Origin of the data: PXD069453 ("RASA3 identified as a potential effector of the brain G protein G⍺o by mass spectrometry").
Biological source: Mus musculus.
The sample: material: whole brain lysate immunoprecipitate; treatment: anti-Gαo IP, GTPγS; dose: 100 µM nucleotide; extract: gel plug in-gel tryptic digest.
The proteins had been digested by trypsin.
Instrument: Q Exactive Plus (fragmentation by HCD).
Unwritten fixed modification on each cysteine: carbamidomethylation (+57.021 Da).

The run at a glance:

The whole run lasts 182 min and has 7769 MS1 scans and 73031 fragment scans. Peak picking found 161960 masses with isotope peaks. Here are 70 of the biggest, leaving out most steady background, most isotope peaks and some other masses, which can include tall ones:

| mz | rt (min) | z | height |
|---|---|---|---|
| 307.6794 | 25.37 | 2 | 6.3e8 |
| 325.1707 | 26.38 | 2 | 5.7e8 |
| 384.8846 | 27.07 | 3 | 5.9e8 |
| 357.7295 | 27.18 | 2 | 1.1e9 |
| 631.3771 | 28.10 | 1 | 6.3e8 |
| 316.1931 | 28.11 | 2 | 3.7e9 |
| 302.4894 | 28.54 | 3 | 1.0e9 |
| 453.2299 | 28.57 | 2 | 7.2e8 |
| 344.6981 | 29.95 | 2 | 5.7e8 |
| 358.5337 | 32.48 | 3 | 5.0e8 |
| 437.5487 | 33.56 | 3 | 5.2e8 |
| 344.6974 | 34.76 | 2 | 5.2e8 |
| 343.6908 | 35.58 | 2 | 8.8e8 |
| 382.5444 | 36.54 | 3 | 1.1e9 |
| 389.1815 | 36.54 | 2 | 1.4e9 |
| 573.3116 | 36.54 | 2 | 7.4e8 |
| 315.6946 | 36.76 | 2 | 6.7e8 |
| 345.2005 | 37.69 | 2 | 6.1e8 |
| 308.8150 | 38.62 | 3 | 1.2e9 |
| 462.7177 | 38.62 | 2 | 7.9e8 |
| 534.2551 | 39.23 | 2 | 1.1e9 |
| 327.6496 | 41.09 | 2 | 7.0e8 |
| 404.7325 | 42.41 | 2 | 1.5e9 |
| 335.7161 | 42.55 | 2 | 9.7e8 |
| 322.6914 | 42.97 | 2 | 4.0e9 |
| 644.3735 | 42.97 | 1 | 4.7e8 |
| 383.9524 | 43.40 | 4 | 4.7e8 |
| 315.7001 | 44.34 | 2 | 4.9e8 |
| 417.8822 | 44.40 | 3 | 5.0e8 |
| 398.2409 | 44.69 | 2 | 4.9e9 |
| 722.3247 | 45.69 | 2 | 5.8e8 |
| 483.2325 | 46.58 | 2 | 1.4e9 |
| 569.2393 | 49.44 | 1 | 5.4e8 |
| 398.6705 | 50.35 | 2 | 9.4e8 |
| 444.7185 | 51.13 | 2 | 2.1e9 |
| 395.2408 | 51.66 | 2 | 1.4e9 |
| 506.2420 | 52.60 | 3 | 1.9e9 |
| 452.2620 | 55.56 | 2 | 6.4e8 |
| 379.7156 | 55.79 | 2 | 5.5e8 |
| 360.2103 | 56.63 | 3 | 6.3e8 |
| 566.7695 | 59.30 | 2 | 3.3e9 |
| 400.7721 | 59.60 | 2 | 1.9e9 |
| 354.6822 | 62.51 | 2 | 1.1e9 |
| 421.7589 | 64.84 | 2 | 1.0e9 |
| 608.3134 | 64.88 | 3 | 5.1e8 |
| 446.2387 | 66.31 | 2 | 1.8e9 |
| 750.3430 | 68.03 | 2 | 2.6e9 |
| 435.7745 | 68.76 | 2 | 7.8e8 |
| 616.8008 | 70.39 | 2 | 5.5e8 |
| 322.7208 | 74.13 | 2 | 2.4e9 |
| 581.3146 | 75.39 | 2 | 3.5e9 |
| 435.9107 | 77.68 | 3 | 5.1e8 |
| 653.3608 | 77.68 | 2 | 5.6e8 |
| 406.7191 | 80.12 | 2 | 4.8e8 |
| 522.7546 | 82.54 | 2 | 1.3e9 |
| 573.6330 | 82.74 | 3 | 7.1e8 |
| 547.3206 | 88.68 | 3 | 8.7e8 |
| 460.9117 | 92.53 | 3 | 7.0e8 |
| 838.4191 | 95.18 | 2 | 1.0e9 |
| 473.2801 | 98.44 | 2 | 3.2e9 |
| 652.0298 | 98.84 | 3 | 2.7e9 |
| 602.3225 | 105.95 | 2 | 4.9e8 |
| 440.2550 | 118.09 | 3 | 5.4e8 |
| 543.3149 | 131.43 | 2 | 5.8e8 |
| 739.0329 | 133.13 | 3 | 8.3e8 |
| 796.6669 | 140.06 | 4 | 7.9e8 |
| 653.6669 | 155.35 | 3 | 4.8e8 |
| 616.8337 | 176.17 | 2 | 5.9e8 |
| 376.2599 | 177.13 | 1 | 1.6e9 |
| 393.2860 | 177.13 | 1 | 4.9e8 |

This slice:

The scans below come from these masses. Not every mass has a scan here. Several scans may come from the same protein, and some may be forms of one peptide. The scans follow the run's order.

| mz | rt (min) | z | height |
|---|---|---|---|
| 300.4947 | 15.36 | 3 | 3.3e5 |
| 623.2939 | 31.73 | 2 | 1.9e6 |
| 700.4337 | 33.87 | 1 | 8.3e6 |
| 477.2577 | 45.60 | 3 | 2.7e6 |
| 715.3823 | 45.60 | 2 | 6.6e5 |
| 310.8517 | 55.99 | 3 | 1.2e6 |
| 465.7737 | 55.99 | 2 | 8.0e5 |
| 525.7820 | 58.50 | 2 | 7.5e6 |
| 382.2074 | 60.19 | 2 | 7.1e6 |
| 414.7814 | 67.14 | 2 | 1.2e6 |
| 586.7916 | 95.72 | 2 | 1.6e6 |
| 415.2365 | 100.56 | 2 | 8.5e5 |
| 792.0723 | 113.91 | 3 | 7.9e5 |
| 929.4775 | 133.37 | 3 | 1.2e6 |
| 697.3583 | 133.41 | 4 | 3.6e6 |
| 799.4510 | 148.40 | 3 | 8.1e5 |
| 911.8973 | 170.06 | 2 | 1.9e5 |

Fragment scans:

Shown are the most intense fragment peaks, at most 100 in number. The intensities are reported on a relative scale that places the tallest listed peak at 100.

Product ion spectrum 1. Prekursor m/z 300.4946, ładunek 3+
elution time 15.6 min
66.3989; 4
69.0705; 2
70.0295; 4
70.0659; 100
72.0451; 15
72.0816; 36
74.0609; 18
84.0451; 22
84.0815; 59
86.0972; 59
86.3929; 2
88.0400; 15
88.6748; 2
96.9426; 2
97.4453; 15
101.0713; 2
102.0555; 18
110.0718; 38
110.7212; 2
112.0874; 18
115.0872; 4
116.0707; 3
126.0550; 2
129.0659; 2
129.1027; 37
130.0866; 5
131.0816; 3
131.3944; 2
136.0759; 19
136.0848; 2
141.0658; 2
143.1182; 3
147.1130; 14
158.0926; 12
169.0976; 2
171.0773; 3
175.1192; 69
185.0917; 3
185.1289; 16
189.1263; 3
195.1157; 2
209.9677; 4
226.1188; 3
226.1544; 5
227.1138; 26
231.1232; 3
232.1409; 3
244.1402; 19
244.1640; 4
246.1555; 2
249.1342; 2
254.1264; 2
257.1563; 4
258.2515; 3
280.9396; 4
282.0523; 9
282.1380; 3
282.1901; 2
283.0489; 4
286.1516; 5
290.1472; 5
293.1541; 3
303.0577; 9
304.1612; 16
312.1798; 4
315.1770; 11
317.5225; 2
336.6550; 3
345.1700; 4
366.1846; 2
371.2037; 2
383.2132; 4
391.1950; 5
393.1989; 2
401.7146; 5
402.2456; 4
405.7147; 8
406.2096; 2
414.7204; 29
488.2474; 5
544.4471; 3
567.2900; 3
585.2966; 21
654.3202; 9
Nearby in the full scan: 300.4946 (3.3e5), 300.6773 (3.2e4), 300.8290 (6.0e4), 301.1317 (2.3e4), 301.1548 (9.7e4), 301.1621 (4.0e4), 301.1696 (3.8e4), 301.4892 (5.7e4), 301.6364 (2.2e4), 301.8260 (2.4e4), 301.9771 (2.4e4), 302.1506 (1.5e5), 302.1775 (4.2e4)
Sequence: ASRPPTDR - very high
Protein: Actin filament associated protein 1 (Afap1, A0A1D5RLL0)
Fragment annotation:
70.0659: P immonium
74.0609: T immonium
88.0400: D immonium
112.0874: R-NH3 immonium
131.0816: a2
141.0658: b2-H2O
158.0926: b3²⁺
175.1192: y1
290.1472: y2
293.1541: y5²⁺
315.1770: b3
371.2037: y6²⁺
391.1950: y3
405.7147: y7-H2O²⁺
406.2096: y7-NH3²⁺
414.7204: y7²⁺
488.2474: y4
567.2900: y5-H2O
585.2966: y5

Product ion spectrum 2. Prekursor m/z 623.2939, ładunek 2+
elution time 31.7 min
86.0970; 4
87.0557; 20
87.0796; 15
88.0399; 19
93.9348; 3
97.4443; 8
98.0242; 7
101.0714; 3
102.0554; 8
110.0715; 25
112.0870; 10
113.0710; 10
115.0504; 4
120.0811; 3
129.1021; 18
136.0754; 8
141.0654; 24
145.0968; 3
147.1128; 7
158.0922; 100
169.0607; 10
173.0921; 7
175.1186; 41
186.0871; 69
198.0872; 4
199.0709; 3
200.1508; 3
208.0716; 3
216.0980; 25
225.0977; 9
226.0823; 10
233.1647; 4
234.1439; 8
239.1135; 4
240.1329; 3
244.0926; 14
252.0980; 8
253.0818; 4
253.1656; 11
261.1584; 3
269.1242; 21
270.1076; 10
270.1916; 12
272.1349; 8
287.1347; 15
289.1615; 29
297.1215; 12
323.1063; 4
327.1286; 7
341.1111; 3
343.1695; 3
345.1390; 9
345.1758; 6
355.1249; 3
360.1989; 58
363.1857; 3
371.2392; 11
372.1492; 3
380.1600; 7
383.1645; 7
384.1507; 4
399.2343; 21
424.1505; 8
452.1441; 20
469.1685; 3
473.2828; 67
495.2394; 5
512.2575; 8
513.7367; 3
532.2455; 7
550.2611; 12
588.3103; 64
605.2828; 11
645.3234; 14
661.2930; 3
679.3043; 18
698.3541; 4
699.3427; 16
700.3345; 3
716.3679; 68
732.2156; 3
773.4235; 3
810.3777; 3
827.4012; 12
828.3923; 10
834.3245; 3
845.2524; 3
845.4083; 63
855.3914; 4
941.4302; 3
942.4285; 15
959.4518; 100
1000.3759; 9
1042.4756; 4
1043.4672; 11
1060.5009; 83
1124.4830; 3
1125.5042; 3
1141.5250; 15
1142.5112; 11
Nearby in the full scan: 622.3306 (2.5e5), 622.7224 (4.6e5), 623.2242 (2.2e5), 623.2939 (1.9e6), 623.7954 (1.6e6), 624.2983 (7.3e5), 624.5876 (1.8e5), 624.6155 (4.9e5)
Sequence: NATNEQDLANR - very high
Protein: Catenin alpha-2 (Ctnna2, Q61301)
Fragment annotation:
86.0970: L/I immonium
87.0557: a1
88.0399: D immonium
101.0714: Q immonium
102.0554: E immonium
112.0870: R-NH3 immonium
145.0968: internal-AT-CO
158.0922: a2
169.0607: b2-NH3
173.0921: internal-AT
175.1186: y1
186.0871: b2
198.0872: internal-TN-H2O
216.0980: internal-TN
226.0823: internal-NE-H2O
244.0926: internal-NE
269.1242: b3-H2O
270.1076: b3-NH3
272.1349: y2-NH3
287.1347: b3
289.1615: y2
327.1286: internal-TNE-H2O
343.1695: y3-NH3
345.1390: internal-TNE
360.1989: y3
372.1492: internal-NEQ
383.1645: b4-H2O
384.1507: b4-NH3
473.2828: y4
588.3103: y5
698.3541: y6-H2O
699.3427: y6-NH3
716.3679: y6
827.4012: y7-H2O
845.4083: y7
942.4285: y8-NH3
959.4518: y8
1043.4672: y9-NH3
1060.5009: y9

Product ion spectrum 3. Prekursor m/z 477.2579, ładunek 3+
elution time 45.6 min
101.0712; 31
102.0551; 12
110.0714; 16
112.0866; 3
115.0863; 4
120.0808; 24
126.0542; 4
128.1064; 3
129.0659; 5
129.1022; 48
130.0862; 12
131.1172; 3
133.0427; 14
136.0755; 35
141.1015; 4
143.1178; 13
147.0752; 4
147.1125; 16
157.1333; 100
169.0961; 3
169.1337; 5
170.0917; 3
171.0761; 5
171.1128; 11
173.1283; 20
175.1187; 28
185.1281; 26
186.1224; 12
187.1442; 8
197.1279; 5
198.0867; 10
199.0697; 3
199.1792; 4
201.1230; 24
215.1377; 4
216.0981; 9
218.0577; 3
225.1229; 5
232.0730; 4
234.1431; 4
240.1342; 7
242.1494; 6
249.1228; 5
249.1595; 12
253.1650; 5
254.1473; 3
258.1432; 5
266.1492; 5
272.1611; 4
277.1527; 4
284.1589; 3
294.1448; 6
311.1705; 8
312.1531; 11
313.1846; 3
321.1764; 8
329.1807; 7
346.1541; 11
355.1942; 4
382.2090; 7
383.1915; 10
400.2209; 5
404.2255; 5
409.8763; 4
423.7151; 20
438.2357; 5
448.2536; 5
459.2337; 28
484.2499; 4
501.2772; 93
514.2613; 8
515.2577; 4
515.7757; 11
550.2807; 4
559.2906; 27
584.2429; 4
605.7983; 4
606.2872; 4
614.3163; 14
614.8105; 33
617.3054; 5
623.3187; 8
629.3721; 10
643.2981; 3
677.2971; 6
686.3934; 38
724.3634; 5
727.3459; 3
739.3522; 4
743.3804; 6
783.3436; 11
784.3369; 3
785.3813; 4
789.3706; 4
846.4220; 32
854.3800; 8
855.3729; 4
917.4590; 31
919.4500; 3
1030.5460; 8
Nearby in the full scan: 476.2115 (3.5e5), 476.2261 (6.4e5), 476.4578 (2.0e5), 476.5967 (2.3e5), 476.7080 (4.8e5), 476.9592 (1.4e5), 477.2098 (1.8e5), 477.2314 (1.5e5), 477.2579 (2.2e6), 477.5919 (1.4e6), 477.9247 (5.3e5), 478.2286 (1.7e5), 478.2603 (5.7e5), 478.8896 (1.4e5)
Sequence: ALQSLACGKPTQR - very high
Protein: Cullin-3 (Cul3, Q9JLV5)
Fragment annotation:
101.0712: Q immonium
112.0866: R-NH3 immonium
133.0427: C(cam) immonium
157.1333: a2
173.1283: internal-SL-CO
175.1187: y1
185.1281: b2
186.1224: internal-GK
198.0867: internal-QS-H2O
201.1230: internal-SL
216.0981: internal-QS
218.0577: internal-CG
232.0730: internal-AC
242.1494: internal-LQ
254.1473: internal-SLA-H2O
272.1611: internal-SLA
311.1705: internal-LQS-H2O
313.1846: b3
329.1807: internal-LQS
346.1541: internal-CGK
382.2090: b4-H2O
383.1915: b4-NH3
400.2209: b4
404.2255: y3
423.7151: y7²⁺
459.2337: y8²⁺
484.2499: y4-NH3
501.2772: y4
515.7757: y9²⁺
550.2807: y10-H2O²⁺
559.2906: y10²⁺
614.3163: y11-H2O²⁺
614.8105: y11-NH3²⁺
623.3187: y11²⁺
629.3721: y5
686.3934: y6
727.3459: b7-NH3
846.4220: y7
917.4590: y8
1030.5460: y9

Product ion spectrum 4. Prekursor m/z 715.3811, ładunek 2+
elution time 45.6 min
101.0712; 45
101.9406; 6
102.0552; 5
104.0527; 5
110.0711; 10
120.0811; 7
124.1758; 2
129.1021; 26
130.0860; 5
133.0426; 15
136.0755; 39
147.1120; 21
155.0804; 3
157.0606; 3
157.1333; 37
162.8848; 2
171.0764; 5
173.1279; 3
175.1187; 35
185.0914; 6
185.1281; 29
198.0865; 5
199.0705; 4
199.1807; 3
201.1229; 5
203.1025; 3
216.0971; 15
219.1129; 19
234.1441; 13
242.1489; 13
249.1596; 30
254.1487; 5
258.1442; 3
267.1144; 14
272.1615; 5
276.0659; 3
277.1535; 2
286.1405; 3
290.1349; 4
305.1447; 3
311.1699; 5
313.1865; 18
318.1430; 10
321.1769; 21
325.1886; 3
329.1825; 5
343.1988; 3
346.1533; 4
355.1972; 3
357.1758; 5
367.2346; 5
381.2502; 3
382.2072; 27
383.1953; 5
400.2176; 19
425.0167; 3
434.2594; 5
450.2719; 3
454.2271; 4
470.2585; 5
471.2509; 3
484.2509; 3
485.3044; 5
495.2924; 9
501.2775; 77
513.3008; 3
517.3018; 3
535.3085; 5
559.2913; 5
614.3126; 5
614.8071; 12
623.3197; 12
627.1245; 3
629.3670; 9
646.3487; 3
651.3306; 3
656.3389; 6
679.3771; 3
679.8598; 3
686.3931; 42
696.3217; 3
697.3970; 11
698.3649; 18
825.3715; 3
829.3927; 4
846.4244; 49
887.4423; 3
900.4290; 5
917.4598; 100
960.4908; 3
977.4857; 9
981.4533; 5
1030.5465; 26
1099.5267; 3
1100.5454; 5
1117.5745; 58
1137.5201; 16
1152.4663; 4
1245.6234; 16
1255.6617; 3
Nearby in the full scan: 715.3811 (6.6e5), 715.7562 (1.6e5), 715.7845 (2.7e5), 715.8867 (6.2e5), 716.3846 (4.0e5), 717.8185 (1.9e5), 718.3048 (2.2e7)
The same neutral mass as scan 3, in a different charge state and at about the same time. The peaks in common include scan 3's y4, y5, y6, y7, y8, y9, y10²⁺ and y11²⁺.
Sequence: ALQSLACGKPTQR - very high
Protein: Cullin-3 (Cul3, Q9JLV5)
Fragment annotation:
101.0712: Q immonium
133.0426: C(cam) immonium
157.1333: a2
173.1279: internal-SL-CO
175.1187: y1
185.1281: b2
198.0865: internal-QS-H2O
201.1229: internal-SL
216.0971: internal-QS
242.1489: internal-LQ
254.1487: internal-SLA-H2O
272.1615: internal-SLA
311.1699: internal-LQS-H2O
313.1865: b3
329.1825: internal-LQS
346.1533: internal-CGK
382.2072: b4-H2O
383.1953: b4-NH3
400.2176: b4
484.2509: y4-NH3
485.3044: a5
495.2924: b5-H2O
501.2775: y4
513.3008: b5
559.2913: y10²⁺
614.3126: y11-H2O²⁺
614.8071: y11-NH3²⁺
623.3197: y11²⁺
629.3670: y5
679.8598: y12²⁺
686.3931: y6
829.3927: y7-NH3
846.4244: y7
900.4290: y8-NH3
917.4598: y8
1030.5465: y9
1100.5454: y10-NH3
1117.5745: y10
1245.6234: y11
Probably mixed in: YMCENQATISSK, 2+, precursor 716.32. Ions: y1 147.1120, y2 234.1441, y3 321.1769, y4 434.2594, y5 535.3085, y9 977.4857, y10 1137.5201

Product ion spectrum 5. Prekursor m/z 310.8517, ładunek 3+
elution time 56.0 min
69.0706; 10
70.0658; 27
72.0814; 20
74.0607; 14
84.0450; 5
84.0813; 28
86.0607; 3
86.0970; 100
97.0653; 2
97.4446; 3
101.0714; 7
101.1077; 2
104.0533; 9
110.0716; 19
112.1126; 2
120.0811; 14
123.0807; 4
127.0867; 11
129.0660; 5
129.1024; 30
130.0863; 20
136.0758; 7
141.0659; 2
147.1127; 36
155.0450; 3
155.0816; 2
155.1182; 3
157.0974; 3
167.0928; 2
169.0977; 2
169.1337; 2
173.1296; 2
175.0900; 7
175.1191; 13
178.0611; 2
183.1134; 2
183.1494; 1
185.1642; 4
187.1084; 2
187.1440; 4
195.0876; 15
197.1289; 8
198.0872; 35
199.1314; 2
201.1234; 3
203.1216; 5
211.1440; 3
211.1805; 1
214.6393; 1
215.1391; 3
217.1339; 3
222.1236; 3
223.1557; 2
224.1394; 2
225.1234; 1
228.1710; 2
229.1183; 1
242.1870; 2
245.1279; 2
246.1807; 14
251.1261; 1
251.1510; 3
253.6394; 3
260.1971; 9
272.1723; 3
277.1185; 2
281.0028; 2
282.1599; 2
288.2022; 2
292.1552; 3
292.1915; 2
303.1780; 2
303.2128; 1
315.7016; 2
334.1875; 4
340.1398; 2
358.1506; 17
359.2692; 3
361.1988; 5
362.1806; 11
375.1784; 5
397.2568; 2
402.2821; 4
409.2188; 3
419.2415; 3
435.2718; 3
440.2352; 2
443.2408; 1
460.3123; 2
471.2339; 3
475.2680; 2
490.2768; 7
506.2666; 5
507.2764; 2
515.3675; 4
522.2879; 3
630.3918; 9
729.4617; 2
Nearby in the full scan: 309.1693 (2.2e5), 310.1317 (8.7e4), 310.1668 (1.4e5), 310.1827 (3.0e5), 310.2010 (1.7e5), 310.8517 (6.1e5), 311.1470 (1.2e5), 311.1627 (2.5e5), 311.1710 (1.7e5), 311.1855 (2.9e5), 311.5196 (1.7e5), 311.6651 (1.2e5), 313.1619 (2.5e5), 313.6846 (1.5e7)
Sequence: GHYITIVK - very high
Protein: Ubiquitin carboxyl-terminal hydrolase 46 (Usp46, P62069)
Fragment annotation:
72.0814: V immonium
74.0607: y1²⁺
84.0813: K-NH3 immonium
86.0970: L/I immonium
101.1077: K immonium
110.0716: H immonium
129.1024: y1-H2O
130.0863: y1-NH3
136.0758: Y immonium
147.1127: y1
167.0928: a2
187.1440: internal-IT-CO
195.0876: b2
197.1289: internal-IT-H2O
215.1391: internal-IT
228.1710: y2-H2O
246.1807: y2
340.1398: b3-H2O
358.1506: b3
359.2692: y3
443.2408: a4
460.3123: y4
471.2339: b4

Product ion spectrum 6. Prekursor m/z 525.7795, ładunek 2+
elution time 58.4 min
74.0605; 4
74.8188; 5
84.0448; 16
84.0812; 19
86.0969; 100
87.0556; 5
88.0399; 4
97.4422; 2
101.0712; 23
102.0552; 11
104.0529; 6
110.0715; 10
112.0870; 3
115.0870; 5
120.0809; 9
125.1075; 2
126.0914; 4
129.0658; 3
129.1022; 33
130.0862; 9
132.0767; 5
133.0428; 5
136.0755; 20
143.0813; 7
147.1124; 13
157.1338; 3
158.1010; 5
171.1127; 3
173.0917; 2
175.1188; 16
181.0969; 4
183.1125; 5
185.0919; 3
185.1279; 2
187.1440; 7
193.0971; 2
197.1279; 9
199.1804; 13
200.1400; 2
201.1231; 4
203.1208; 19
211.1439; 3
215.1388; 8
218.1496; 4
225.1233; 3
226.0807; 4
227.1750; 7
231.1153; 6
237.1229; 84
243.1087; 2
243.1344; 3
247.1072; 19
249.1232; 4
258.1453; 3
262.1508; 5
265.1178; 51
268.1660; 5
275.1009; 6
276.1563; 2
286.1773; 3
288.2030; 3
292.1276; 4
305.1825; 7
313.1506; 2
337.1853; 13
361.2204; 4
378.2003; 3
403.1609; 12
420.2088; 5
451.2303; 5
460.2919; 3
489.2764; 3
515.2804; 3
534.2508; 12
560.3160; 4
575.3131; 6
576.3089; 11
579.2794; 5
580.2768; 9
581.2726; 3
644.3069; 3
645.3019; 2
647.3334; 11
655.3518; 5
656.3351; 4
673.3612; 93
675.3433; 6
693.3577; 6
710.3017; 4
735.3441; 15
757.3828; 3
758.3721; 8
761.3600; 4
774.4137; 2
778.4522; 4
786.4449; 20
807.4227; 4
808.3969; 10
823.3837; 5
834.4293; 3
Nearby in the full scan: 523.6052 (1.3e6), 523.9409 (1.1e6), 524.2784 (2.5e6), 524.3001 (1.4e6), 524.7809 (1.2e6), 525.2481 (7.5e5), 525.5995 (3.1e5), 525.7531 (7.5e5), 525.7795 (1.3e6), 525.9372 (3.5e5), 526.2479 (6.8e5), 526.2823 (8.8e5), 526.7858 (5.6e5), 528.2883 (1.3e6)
Sequence: TYLPSQVSR - high
Protein: Coatomer subunit beta' (Copb2, O55029)
Fragment annotation:
74.0605: a1
84.0448: Q-NH3 immonium
86.0969: L/I immonium
101.0712: Q immonium
112.0870: R-NH3 immonium
136.0755: Y immonium
175.1188: y1
185.0919: internal-PS
211.1439: internal-LP
237.1229: a2
247.1072: b2-H2O
262.1508: y2
265.1178: b2
313.1506: internal-PSQ
337.1853: y6²⁺
361.2204: y3
378.2003: b3
489.2764: y4
576.3089: y5
655.3518: y6-H2O
656.3351: y6-NH3
673.3612: y6
786.4449: y7

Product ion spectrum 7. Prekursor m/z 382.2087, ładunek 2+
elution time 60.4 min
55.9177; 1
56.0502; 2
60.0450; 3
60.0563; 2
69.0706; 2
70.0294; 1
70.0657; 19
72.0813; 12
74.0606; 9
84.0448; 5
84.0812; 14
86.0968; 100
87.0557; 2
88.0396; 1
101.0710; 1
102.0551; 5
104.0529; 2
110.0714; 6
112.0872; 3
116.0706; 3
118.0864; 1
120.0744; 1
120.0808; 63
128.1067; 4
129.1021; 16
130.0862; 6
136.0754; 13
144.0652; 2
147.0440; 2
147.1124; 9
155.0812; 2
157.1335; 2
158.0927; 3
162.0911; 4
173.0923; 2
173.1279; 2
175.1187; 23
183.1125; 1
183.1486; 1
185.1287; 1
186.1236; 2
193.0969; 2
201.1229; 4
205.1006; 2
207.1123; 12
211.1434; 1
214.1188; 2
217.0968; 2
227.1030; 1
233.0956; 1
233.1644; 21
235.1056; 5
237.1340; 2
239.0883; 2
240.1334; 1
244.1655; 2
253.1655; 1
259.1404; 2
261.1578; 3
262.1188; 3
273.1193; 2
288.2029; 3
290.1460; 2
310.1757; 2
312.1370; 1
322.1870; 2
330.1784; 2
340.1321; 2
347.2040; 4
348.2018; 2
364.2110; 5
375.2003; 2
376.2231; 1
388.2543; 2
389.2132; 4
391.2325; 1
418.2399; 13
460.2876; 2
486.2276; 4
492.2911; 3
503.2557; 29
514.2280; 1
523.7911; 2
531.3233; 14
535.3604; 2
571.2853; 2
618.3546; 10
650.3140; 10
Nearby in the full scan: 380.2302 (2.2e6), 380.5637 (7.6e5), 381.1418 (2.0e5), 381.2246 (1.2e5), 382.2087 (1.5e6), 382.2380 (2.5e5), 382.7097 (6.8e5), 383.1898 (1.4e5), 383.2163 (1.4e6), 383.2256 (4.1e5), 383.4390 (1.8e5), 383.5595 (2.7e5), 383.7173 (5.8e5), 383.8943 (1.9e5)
Sequence: unassigned

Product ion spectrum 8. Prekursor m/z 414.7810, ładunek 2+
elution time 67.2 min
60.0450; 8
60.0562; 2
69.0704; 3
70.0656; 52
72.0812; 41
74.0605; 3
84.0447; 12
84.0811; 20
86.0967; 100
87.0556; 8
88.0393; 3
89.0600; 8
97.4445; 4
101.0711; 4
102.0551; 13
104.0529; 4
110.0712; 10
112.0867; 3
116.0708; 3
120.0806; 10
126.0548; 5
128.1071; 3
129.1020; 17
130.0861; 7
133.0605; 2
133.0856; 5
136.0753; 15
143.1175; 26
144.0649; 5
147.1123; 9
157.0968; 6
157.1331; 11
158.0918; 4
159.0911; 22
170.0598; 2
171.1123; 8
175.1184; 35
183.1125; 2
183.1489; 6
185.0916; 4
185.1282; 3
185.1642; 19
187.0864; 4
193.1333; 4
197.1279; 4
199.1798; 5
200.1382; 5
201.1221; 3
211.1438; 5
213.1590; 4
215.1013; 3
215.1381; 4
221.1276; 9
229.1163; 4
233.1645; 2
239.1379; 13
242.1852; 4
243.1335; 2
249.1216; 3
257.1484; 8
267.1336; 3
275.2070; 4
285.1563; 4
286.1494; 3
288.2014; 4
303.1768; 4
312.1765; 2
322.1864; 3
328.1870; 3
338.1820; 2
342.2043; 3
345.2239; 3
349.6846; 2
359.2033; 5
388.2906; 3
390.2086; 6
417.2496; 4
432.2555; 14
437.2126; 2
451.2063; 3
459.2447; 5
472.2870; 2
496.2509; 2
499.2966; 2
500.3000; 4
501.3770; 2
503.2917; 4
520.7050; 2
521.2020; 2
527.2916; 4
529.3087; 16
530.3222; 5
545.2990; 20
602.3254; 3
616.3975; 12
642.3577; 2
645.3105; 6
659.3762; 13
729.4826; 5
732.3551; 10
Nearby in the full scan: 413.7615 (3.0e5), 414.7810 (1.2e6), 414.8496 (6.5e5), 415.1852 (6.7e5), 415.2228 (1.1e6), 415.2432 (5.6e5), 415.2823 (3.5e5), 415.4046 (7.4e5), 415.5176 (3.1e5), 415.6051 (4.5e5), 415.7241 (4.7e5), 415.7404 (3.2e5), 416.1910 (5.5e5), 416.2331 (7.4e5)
Sequence: VLDILKK - very high
Protein: Ataxin-10 (Atxn10, P28658) (or a close relative)
Fragment annotation:
72.0812: V immonium
84.0811: K-NH3 immonium
86.0967: L/I immonium
88.0393: D immonium
129.1020: y1-H2O
130.0861: y1-NH3
147.1123: y1
185.1642: a2
213.1590: b2
275.2070: y2
328.1870: b3
388.2906: y3
501.3770: y4
616.3975: y5
729.4826: y6

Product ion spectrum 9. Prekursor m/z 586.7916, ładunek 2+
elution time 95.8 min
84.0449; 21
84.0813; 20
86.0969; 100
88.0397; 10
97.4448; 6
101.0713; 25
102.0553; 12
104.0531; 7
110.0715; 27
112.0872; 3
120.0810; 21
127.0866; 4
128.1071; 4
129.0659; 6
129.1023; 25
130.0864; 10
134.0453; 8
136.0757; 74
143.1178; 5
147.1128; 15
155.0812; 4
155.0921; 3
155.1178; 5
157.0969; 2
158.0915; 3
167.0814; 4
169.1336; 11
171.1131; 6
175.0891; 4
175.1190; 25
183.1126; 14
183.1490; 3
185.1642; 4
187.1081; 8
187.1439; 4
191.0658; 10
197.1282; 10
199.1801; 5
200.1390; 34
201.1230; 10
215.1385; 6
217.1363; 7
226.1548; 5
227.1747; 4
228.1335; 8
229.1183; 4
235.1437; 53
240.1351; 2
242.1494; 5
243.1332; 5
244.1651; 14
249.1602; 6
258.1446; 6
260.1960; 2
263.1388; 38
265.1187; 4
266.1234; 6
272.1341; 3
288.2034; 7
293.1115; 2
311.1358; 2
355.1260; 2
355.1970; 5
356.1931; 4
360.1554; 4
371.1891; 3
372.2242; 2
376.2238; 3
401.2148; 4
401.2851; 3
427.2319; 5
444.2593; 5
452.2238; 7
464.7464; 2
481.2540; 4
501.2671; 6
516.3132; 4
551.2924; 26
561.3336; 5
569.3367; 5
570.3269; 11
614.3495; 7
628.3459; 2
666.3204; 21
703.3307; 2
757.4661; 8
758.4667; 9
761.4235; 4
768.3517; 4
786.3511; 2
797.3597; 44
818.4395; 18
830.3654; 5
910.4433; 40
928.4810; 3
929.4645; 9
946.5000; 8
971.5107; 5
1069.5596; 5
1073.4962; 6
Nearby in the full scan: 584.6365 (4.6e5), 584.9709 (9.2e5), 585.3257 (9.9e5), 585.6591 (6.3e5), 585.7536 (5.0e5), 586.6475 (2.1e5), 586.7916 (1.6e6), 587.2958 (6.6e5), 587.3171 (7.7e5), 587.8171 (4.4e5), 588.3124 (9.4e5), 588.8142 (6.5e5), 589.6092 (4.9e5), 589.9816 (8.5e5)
Sequence: VYIMDVYNR - very high
Protein: Histone deacetylase 11 (Hdac11, Q91WA3)
Fragment annotation:
86.0969: L/I immonium
88.0397: D immonium
104.0531: M immonium
112.0872: R-NH3 immonium
136.0757: Y immonium
158.0915: y1-NH3
175.1190: y1
235.1437: a2
263.1388: b2
272.1341: y2-NH3
360.1554: internal-IMD
376.2238: b3
452.2238: y3
551.2924: y4
666.3204: y5
797.3597: y6
910.4433: y7

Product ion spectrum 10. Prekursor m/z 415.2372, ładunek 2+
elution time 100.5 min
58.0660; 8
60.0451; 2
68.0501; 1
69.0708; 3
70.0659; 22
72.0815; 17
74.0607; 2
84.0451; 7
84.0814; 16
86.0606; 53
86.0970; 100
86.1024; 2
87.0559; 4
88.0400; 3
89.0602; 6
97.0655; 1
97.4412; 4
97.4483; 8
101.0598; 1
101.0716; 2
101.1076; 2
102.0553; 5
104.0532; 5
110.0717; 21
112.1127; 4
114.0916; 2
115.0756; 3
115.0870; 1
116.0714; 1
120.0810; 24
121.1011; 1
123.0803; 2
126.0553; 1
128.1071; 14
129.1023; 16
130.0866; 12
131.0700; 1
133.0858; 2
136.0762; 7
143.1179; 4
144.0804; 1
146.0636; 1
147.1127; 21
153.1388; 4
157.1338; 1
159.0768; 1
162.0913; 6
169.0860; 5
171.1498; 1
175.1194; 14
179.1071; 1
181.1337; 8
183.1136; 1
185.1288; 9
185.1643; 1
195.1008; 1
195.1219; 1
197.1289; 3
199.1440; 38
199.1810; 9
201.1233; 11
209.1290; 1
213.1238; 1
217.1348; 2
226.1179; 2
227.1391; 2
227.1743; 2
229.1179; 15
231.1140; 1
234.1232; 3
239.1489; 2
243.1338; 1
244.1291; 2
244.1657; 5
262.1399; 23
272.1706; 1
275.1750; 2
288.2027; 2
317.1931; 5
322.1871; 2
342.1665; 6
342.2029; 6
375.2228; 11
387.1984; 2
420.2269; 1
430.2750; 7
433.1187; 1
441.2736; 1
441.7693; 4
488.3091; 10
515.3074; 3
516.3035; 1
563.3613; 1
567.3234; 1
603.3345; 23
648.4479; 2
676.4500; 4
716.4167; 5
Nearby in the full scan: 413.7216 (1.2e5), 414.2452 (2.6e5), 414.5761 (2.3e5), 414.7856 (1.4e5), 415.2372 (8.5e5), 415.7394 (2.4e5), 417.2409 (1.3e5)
Sequence: (+42.01)-ALDLLDK - high
Protein: Mitogen-activated protein kinase 1 (Mapk1, P63085) (or a close relative)
Fragment annotation:
84.0814: K-NH3 immonium
86.0606: a1
86.0970: L/I immonium
88.0400: D immonium
101.1076: K immonium
129.1023: y1-H2O
130.0866: y1-NH3
147.1127: y1
199.1440: a2
199.1810: internal-LL-CO
201.1233: internal-LD-CO
209.1290: b2-H2O
227.1391: b2
227.1743: internal-LL
229.1179: internal-LD
244.1291: y2-H2O
262.1399: y2
342.1665: b3
342.2029: internal-LDL
375.2228: y3
488.3091: y4
603.3345: y5
716.4167: y6

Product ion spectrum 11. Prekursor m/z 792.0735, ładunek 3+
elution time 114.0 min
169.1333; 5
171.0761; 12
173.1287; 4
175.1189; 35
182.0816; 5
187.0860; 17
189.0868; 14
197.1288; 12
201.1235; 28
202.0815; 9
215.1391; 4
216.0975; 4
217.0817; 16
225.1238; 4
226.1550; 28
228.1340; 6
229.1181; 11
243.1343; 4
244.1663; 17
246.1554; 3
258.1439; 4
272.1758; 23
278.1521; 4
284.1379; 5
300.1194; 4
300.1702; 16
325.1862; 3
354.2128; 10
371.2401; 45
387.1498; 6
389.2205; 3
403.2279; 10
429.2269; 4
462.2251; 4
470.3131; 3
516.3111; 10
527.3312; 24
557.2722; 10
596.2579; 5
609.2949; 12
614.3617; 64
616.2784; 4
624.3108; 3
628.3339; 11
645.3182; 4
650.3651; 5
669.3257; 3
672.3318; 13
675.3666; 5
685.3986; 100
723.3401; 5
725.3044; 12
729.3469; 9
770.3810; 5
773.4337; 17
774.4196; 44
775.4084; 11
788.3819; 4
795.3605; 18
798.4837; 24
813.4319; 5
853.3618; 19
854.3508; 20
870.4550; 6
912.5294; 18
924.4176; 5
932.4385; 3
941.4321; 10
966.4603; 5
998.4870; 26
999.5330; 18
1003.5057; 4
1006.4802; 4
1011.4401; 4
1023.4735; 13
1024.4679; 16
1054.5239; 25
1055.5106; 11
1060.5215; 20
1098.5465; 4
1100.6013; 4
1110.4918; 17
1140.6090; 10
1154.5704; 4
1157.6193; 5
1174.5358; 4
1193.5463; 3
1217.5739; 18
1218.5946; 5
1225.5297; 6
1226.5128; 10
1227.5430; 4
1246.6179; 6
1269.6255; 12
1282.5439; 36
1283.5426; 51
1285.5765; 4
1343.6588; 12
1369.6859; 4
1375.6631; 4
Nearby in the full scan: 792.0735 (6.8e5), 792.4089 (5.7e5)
Sequence: SETSPK(+27.99)PWIYGTSNLASGVPVR - low; or SETS(+27.99)PKPWIYGTSNLASGVPVR - very low
Protein: Immunoglobulin kappa variable 4-53 (Igkv4-53, A0A0G2JFC6), if the peptide is right
Fragment annotation (first sequence):
175.1189: y1
189.0868: a2
216.0975: internal-ASG
217.0817: b2
300.1194: b3-H2O
354.2128: y3-NH3
371.2401: y3
387.1498: b4-H2O
462.2251: b8-H2O²⁺
470.3131: y4
527.3312: y5
609.2949: b10²⁺
614.3617: y6
650.3651: internal-PK(+27.99)PWI
685.3986: y7
723.3401: b13-NH3²⁺
798.4837: y8
813.4319: internal-PK(+27.99)PWIY
912.5294: y9
924.4176: b8-NH3
941.4321: b8
1054.5239: b9
1100.6013: y11
1140.6090: y12-NH3
1157.6193: y12
1217.5739: b10
1375.6631: b12

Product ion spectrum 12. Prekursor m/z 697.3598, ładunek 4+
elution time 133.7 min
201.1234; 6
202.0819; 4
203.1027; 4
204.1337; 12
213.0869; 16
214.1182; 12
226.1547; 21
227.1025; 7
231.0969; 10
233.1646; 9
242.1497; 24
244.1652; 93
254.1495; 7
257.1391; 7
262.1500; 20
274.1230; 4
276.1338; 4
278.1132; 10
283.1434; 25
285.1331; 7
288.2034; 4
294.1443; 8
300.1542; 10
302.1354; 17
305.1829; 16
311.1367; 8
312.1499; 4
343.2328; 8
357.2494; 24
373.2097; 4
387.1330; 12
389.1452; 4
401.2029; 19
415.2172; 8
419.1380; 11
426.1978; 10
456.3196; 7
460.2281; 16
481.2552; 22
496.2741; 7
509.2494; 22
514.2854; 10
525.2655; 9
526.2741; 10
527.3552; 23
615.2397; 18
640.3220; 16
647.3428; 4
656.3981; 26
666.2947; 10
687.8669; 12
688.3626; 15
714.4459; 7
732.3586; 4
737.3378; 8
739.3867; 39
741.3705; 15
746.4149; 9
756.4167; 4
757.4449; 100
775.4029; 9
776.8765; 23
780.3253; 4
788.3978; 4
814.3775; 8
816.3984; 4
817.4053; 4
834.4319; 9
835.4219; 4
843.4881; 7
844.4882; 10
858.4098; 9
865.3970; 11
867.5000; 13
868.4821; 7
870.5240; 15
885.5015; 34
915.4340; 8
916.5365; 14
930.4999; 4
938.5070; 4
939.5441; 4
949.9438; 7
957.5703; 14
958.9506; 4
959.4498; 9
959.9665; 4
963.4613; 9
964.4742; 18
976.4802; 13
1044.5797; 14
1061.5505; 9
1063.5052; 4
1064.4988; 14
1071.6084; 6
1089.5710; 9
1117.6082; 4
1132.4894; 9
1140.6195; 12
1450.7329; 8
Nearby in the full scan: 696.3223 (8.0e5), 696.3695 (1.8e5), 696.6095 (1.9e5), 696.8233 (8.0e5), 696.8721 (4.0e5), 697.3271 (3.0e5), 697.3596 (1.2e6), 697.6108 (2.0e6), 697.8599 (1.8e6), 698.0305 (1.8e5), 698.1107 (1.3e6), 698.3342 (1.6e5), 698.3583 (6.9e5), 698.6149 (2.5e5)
Sequence: IQFHNVKPECLDAYNSLTEAVLPK - very high
Protein: Protein NipSnap homolog 1 (Nipsnap1, O55125)
Fragment annotation:
201.1234: internal-SL
202.0819: internal-NS
203.1027: internal-TE-CO
213.0869: internal-TE-H2O
214.1182: internal-NV
226.1547: y2-H2O
227.1025: internal-PE
231.0969: internal-TE
242.1497: b2
244.1652: y2
257.1391: internal-FH-CO
274.1230: internal-CL
276.1338: internal-QF
278.1132: internal-YN
285.1331: internal-FH
300.1542: internal-LDA
302.1354: internal-TEA
312.1499: b5-NH3²⁺
357.2494: y3
387.1330: internal-PEC
401.2029: internal-TEAV
415.2172: internal-LTEA
456.3196: y4
509.2494: b4-NH3
526.2741: b4
527.3552: y5
615.2397: internal-PECLD
640.3220: b5
656.3981: y6
732.3586: b12-H2O²⁺
739.3867: b6
741.3705: b12²⁺
757.4449: y7
776.8765: b13²⁺
858.4098: b14²⁺
867.5000: b7
870.5240: y8
915.4340: b15²⁺
939.5441: y9-H2O
949.9438: b16-H2O²⁺
957.5703: y9
958.9506: b16²⁺
959.4498: b16²⁺+i
1071.6084: y10

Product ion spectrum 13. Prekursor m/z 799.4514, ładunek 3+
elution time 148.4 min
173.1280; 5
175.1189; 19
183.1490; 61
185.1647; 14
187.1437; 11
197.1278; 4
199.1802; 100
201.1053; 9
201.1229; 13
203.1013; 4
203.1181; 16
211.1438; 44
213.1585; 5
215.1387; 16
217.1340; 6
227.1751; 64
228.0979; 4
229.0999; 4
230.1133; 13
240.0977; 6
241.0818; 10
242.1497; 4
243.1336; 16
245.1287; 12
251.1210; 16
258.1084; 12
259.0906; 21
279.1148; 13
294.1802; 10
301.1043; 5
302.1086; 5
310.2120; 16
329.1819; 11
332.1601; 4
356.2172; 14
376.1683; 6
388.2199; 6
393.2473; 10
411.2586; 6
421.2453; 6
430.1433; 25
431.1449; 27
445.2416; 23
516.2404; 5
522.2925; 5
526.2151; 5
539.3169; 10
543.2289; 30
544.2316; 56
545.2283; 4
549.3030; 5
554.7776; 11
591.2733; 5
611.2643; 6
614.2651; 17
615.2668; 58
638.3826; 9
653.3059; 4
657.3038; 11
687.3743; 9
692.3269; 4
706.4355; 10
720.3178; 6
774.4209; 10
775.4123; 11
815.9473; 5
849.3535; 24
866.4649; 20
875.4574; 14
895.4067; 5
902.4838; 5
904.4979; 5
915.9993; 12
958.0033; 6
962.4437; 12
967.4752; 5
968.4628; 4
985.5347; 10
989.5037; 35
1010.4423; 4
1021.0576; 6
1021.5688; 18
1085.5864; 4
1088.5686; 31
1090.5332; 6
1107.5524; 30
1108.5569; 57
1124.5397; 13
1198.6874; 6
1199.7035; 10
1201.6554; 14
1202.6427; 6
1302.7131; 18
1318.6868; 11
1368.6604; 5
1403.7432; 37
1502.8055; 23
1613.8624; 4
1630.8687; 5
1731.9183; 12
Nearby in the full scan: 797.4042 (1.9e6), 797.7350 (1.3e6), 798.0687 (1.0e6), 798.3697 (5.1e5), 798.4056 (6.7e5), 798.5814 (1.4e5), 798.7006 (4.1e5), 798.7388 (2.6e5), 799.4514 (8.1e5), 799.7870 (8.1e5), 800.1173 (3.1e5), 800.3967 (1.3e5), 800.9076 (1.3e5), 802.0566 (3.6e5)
Sequence: LLEPLVTQVTTLVNTSNKGPSGK - very high
Protein: Catenin alpha-2 (Ctnna2, Q61301)
Fragment annotation:
199.1802: a2
227.1751: b2
310.2120: internal-PLV
329.1819: internal-VTQ
356.2172: b3
388.2199: y4
411.2586: internal-PLVT
445.2416: y5
539.3169: internal-PLVTQ
638.3826: internal-PLVTQV
687.3743: y7
774.4209: y8
815.9473: y16²⁺
866.4649: y17²⁺
875.4574: y9
915.9993: y18²⁺
989.5037: y10
1021.0576: y20²⁺
1085.5864: y21²⁺
1088.5686: y11
1201.6554: y12
1302.7131: y13
1403.7432: y14
1502.8055: y15
1613.8624: y16-NH3
1630.8687: y16
1731.9183: y17

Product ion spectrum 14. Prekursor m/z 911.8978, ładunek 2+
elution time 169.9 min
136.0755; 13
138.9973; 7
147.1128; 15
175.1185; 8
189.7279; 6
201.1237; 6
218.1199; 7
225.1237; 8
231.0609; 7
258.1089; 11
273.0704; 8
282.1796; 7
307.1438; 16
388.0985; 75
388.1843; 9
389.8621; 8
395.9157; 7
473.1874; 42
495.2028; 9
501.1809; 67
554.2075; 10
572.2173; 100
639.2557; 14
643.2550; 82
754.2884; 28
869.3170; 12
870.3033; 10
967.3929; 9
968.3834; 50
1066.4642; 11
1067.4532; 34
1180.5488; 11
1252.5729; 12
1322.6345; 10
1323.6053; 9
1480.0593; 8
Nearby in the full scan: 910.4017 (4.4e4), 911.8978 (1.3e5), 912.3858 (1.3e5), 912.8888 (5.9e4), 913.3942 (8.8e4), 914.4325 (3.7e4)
Sequence: no peptide assigned

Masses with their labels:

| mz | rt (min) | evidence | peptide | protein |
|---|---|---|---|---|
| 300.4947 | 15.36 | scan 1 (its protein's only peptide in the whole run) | ASRPPTDR | Afap1 (rests on one peptide) |
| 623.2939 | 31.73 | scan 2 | NATNEQDLANR | Ctnna2 |
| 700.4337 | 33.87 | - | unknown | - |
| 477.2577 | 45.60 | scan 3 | ALQSLACGKPTQR | Cul3 |
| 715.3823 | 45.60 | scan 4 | ALQSLACGKPTQR | Cul3 |
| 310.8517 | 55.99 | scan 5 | GHYITIVK | Usp46 |
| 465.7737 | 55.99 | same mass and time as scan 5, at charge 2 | GHYITIVK | Usp46 |
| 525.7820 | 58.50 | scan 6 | TYLPSQVSR | Copb2 |
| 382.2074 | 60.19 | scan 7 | unknown | - |
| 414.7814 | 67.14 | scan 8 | VLDILKK | Atxn10 (or a close relative) |
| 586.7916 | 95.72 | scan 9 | VYIMDVYNR | Hdac11 |
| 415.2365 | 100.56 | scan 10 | (+42.01)-ALDLLDK | Mapk1 (or a close relative) |
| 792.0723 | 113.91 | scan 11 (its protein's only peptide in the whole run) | SETSPK(+27.99)PWIYGTSNLASGVPVR (uncertain) | Igkv4-53, if the peptide is right (rests on one peptide) |
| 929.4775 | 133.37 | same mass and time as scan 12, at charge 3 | IQFHNVKPECLDAYNSLTEAVLPK | Nipsnap1 |
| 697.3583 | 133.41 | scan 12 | IQFHNVKPECLDAYNSLTEAVLPK | Nipsnap1 |
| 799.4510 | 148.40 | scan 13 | LLEPLVTQVTTLVNTSNKGPSGK | Ctnna2 |
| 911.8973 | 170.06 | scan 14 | unknown | - |

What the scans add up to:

- Scans 2 and 13: 2 peptides of Catenin alpha-2 (Ctnna2, Q61301). These scans cover residues 27-49 and 165-175 of its 953 residues.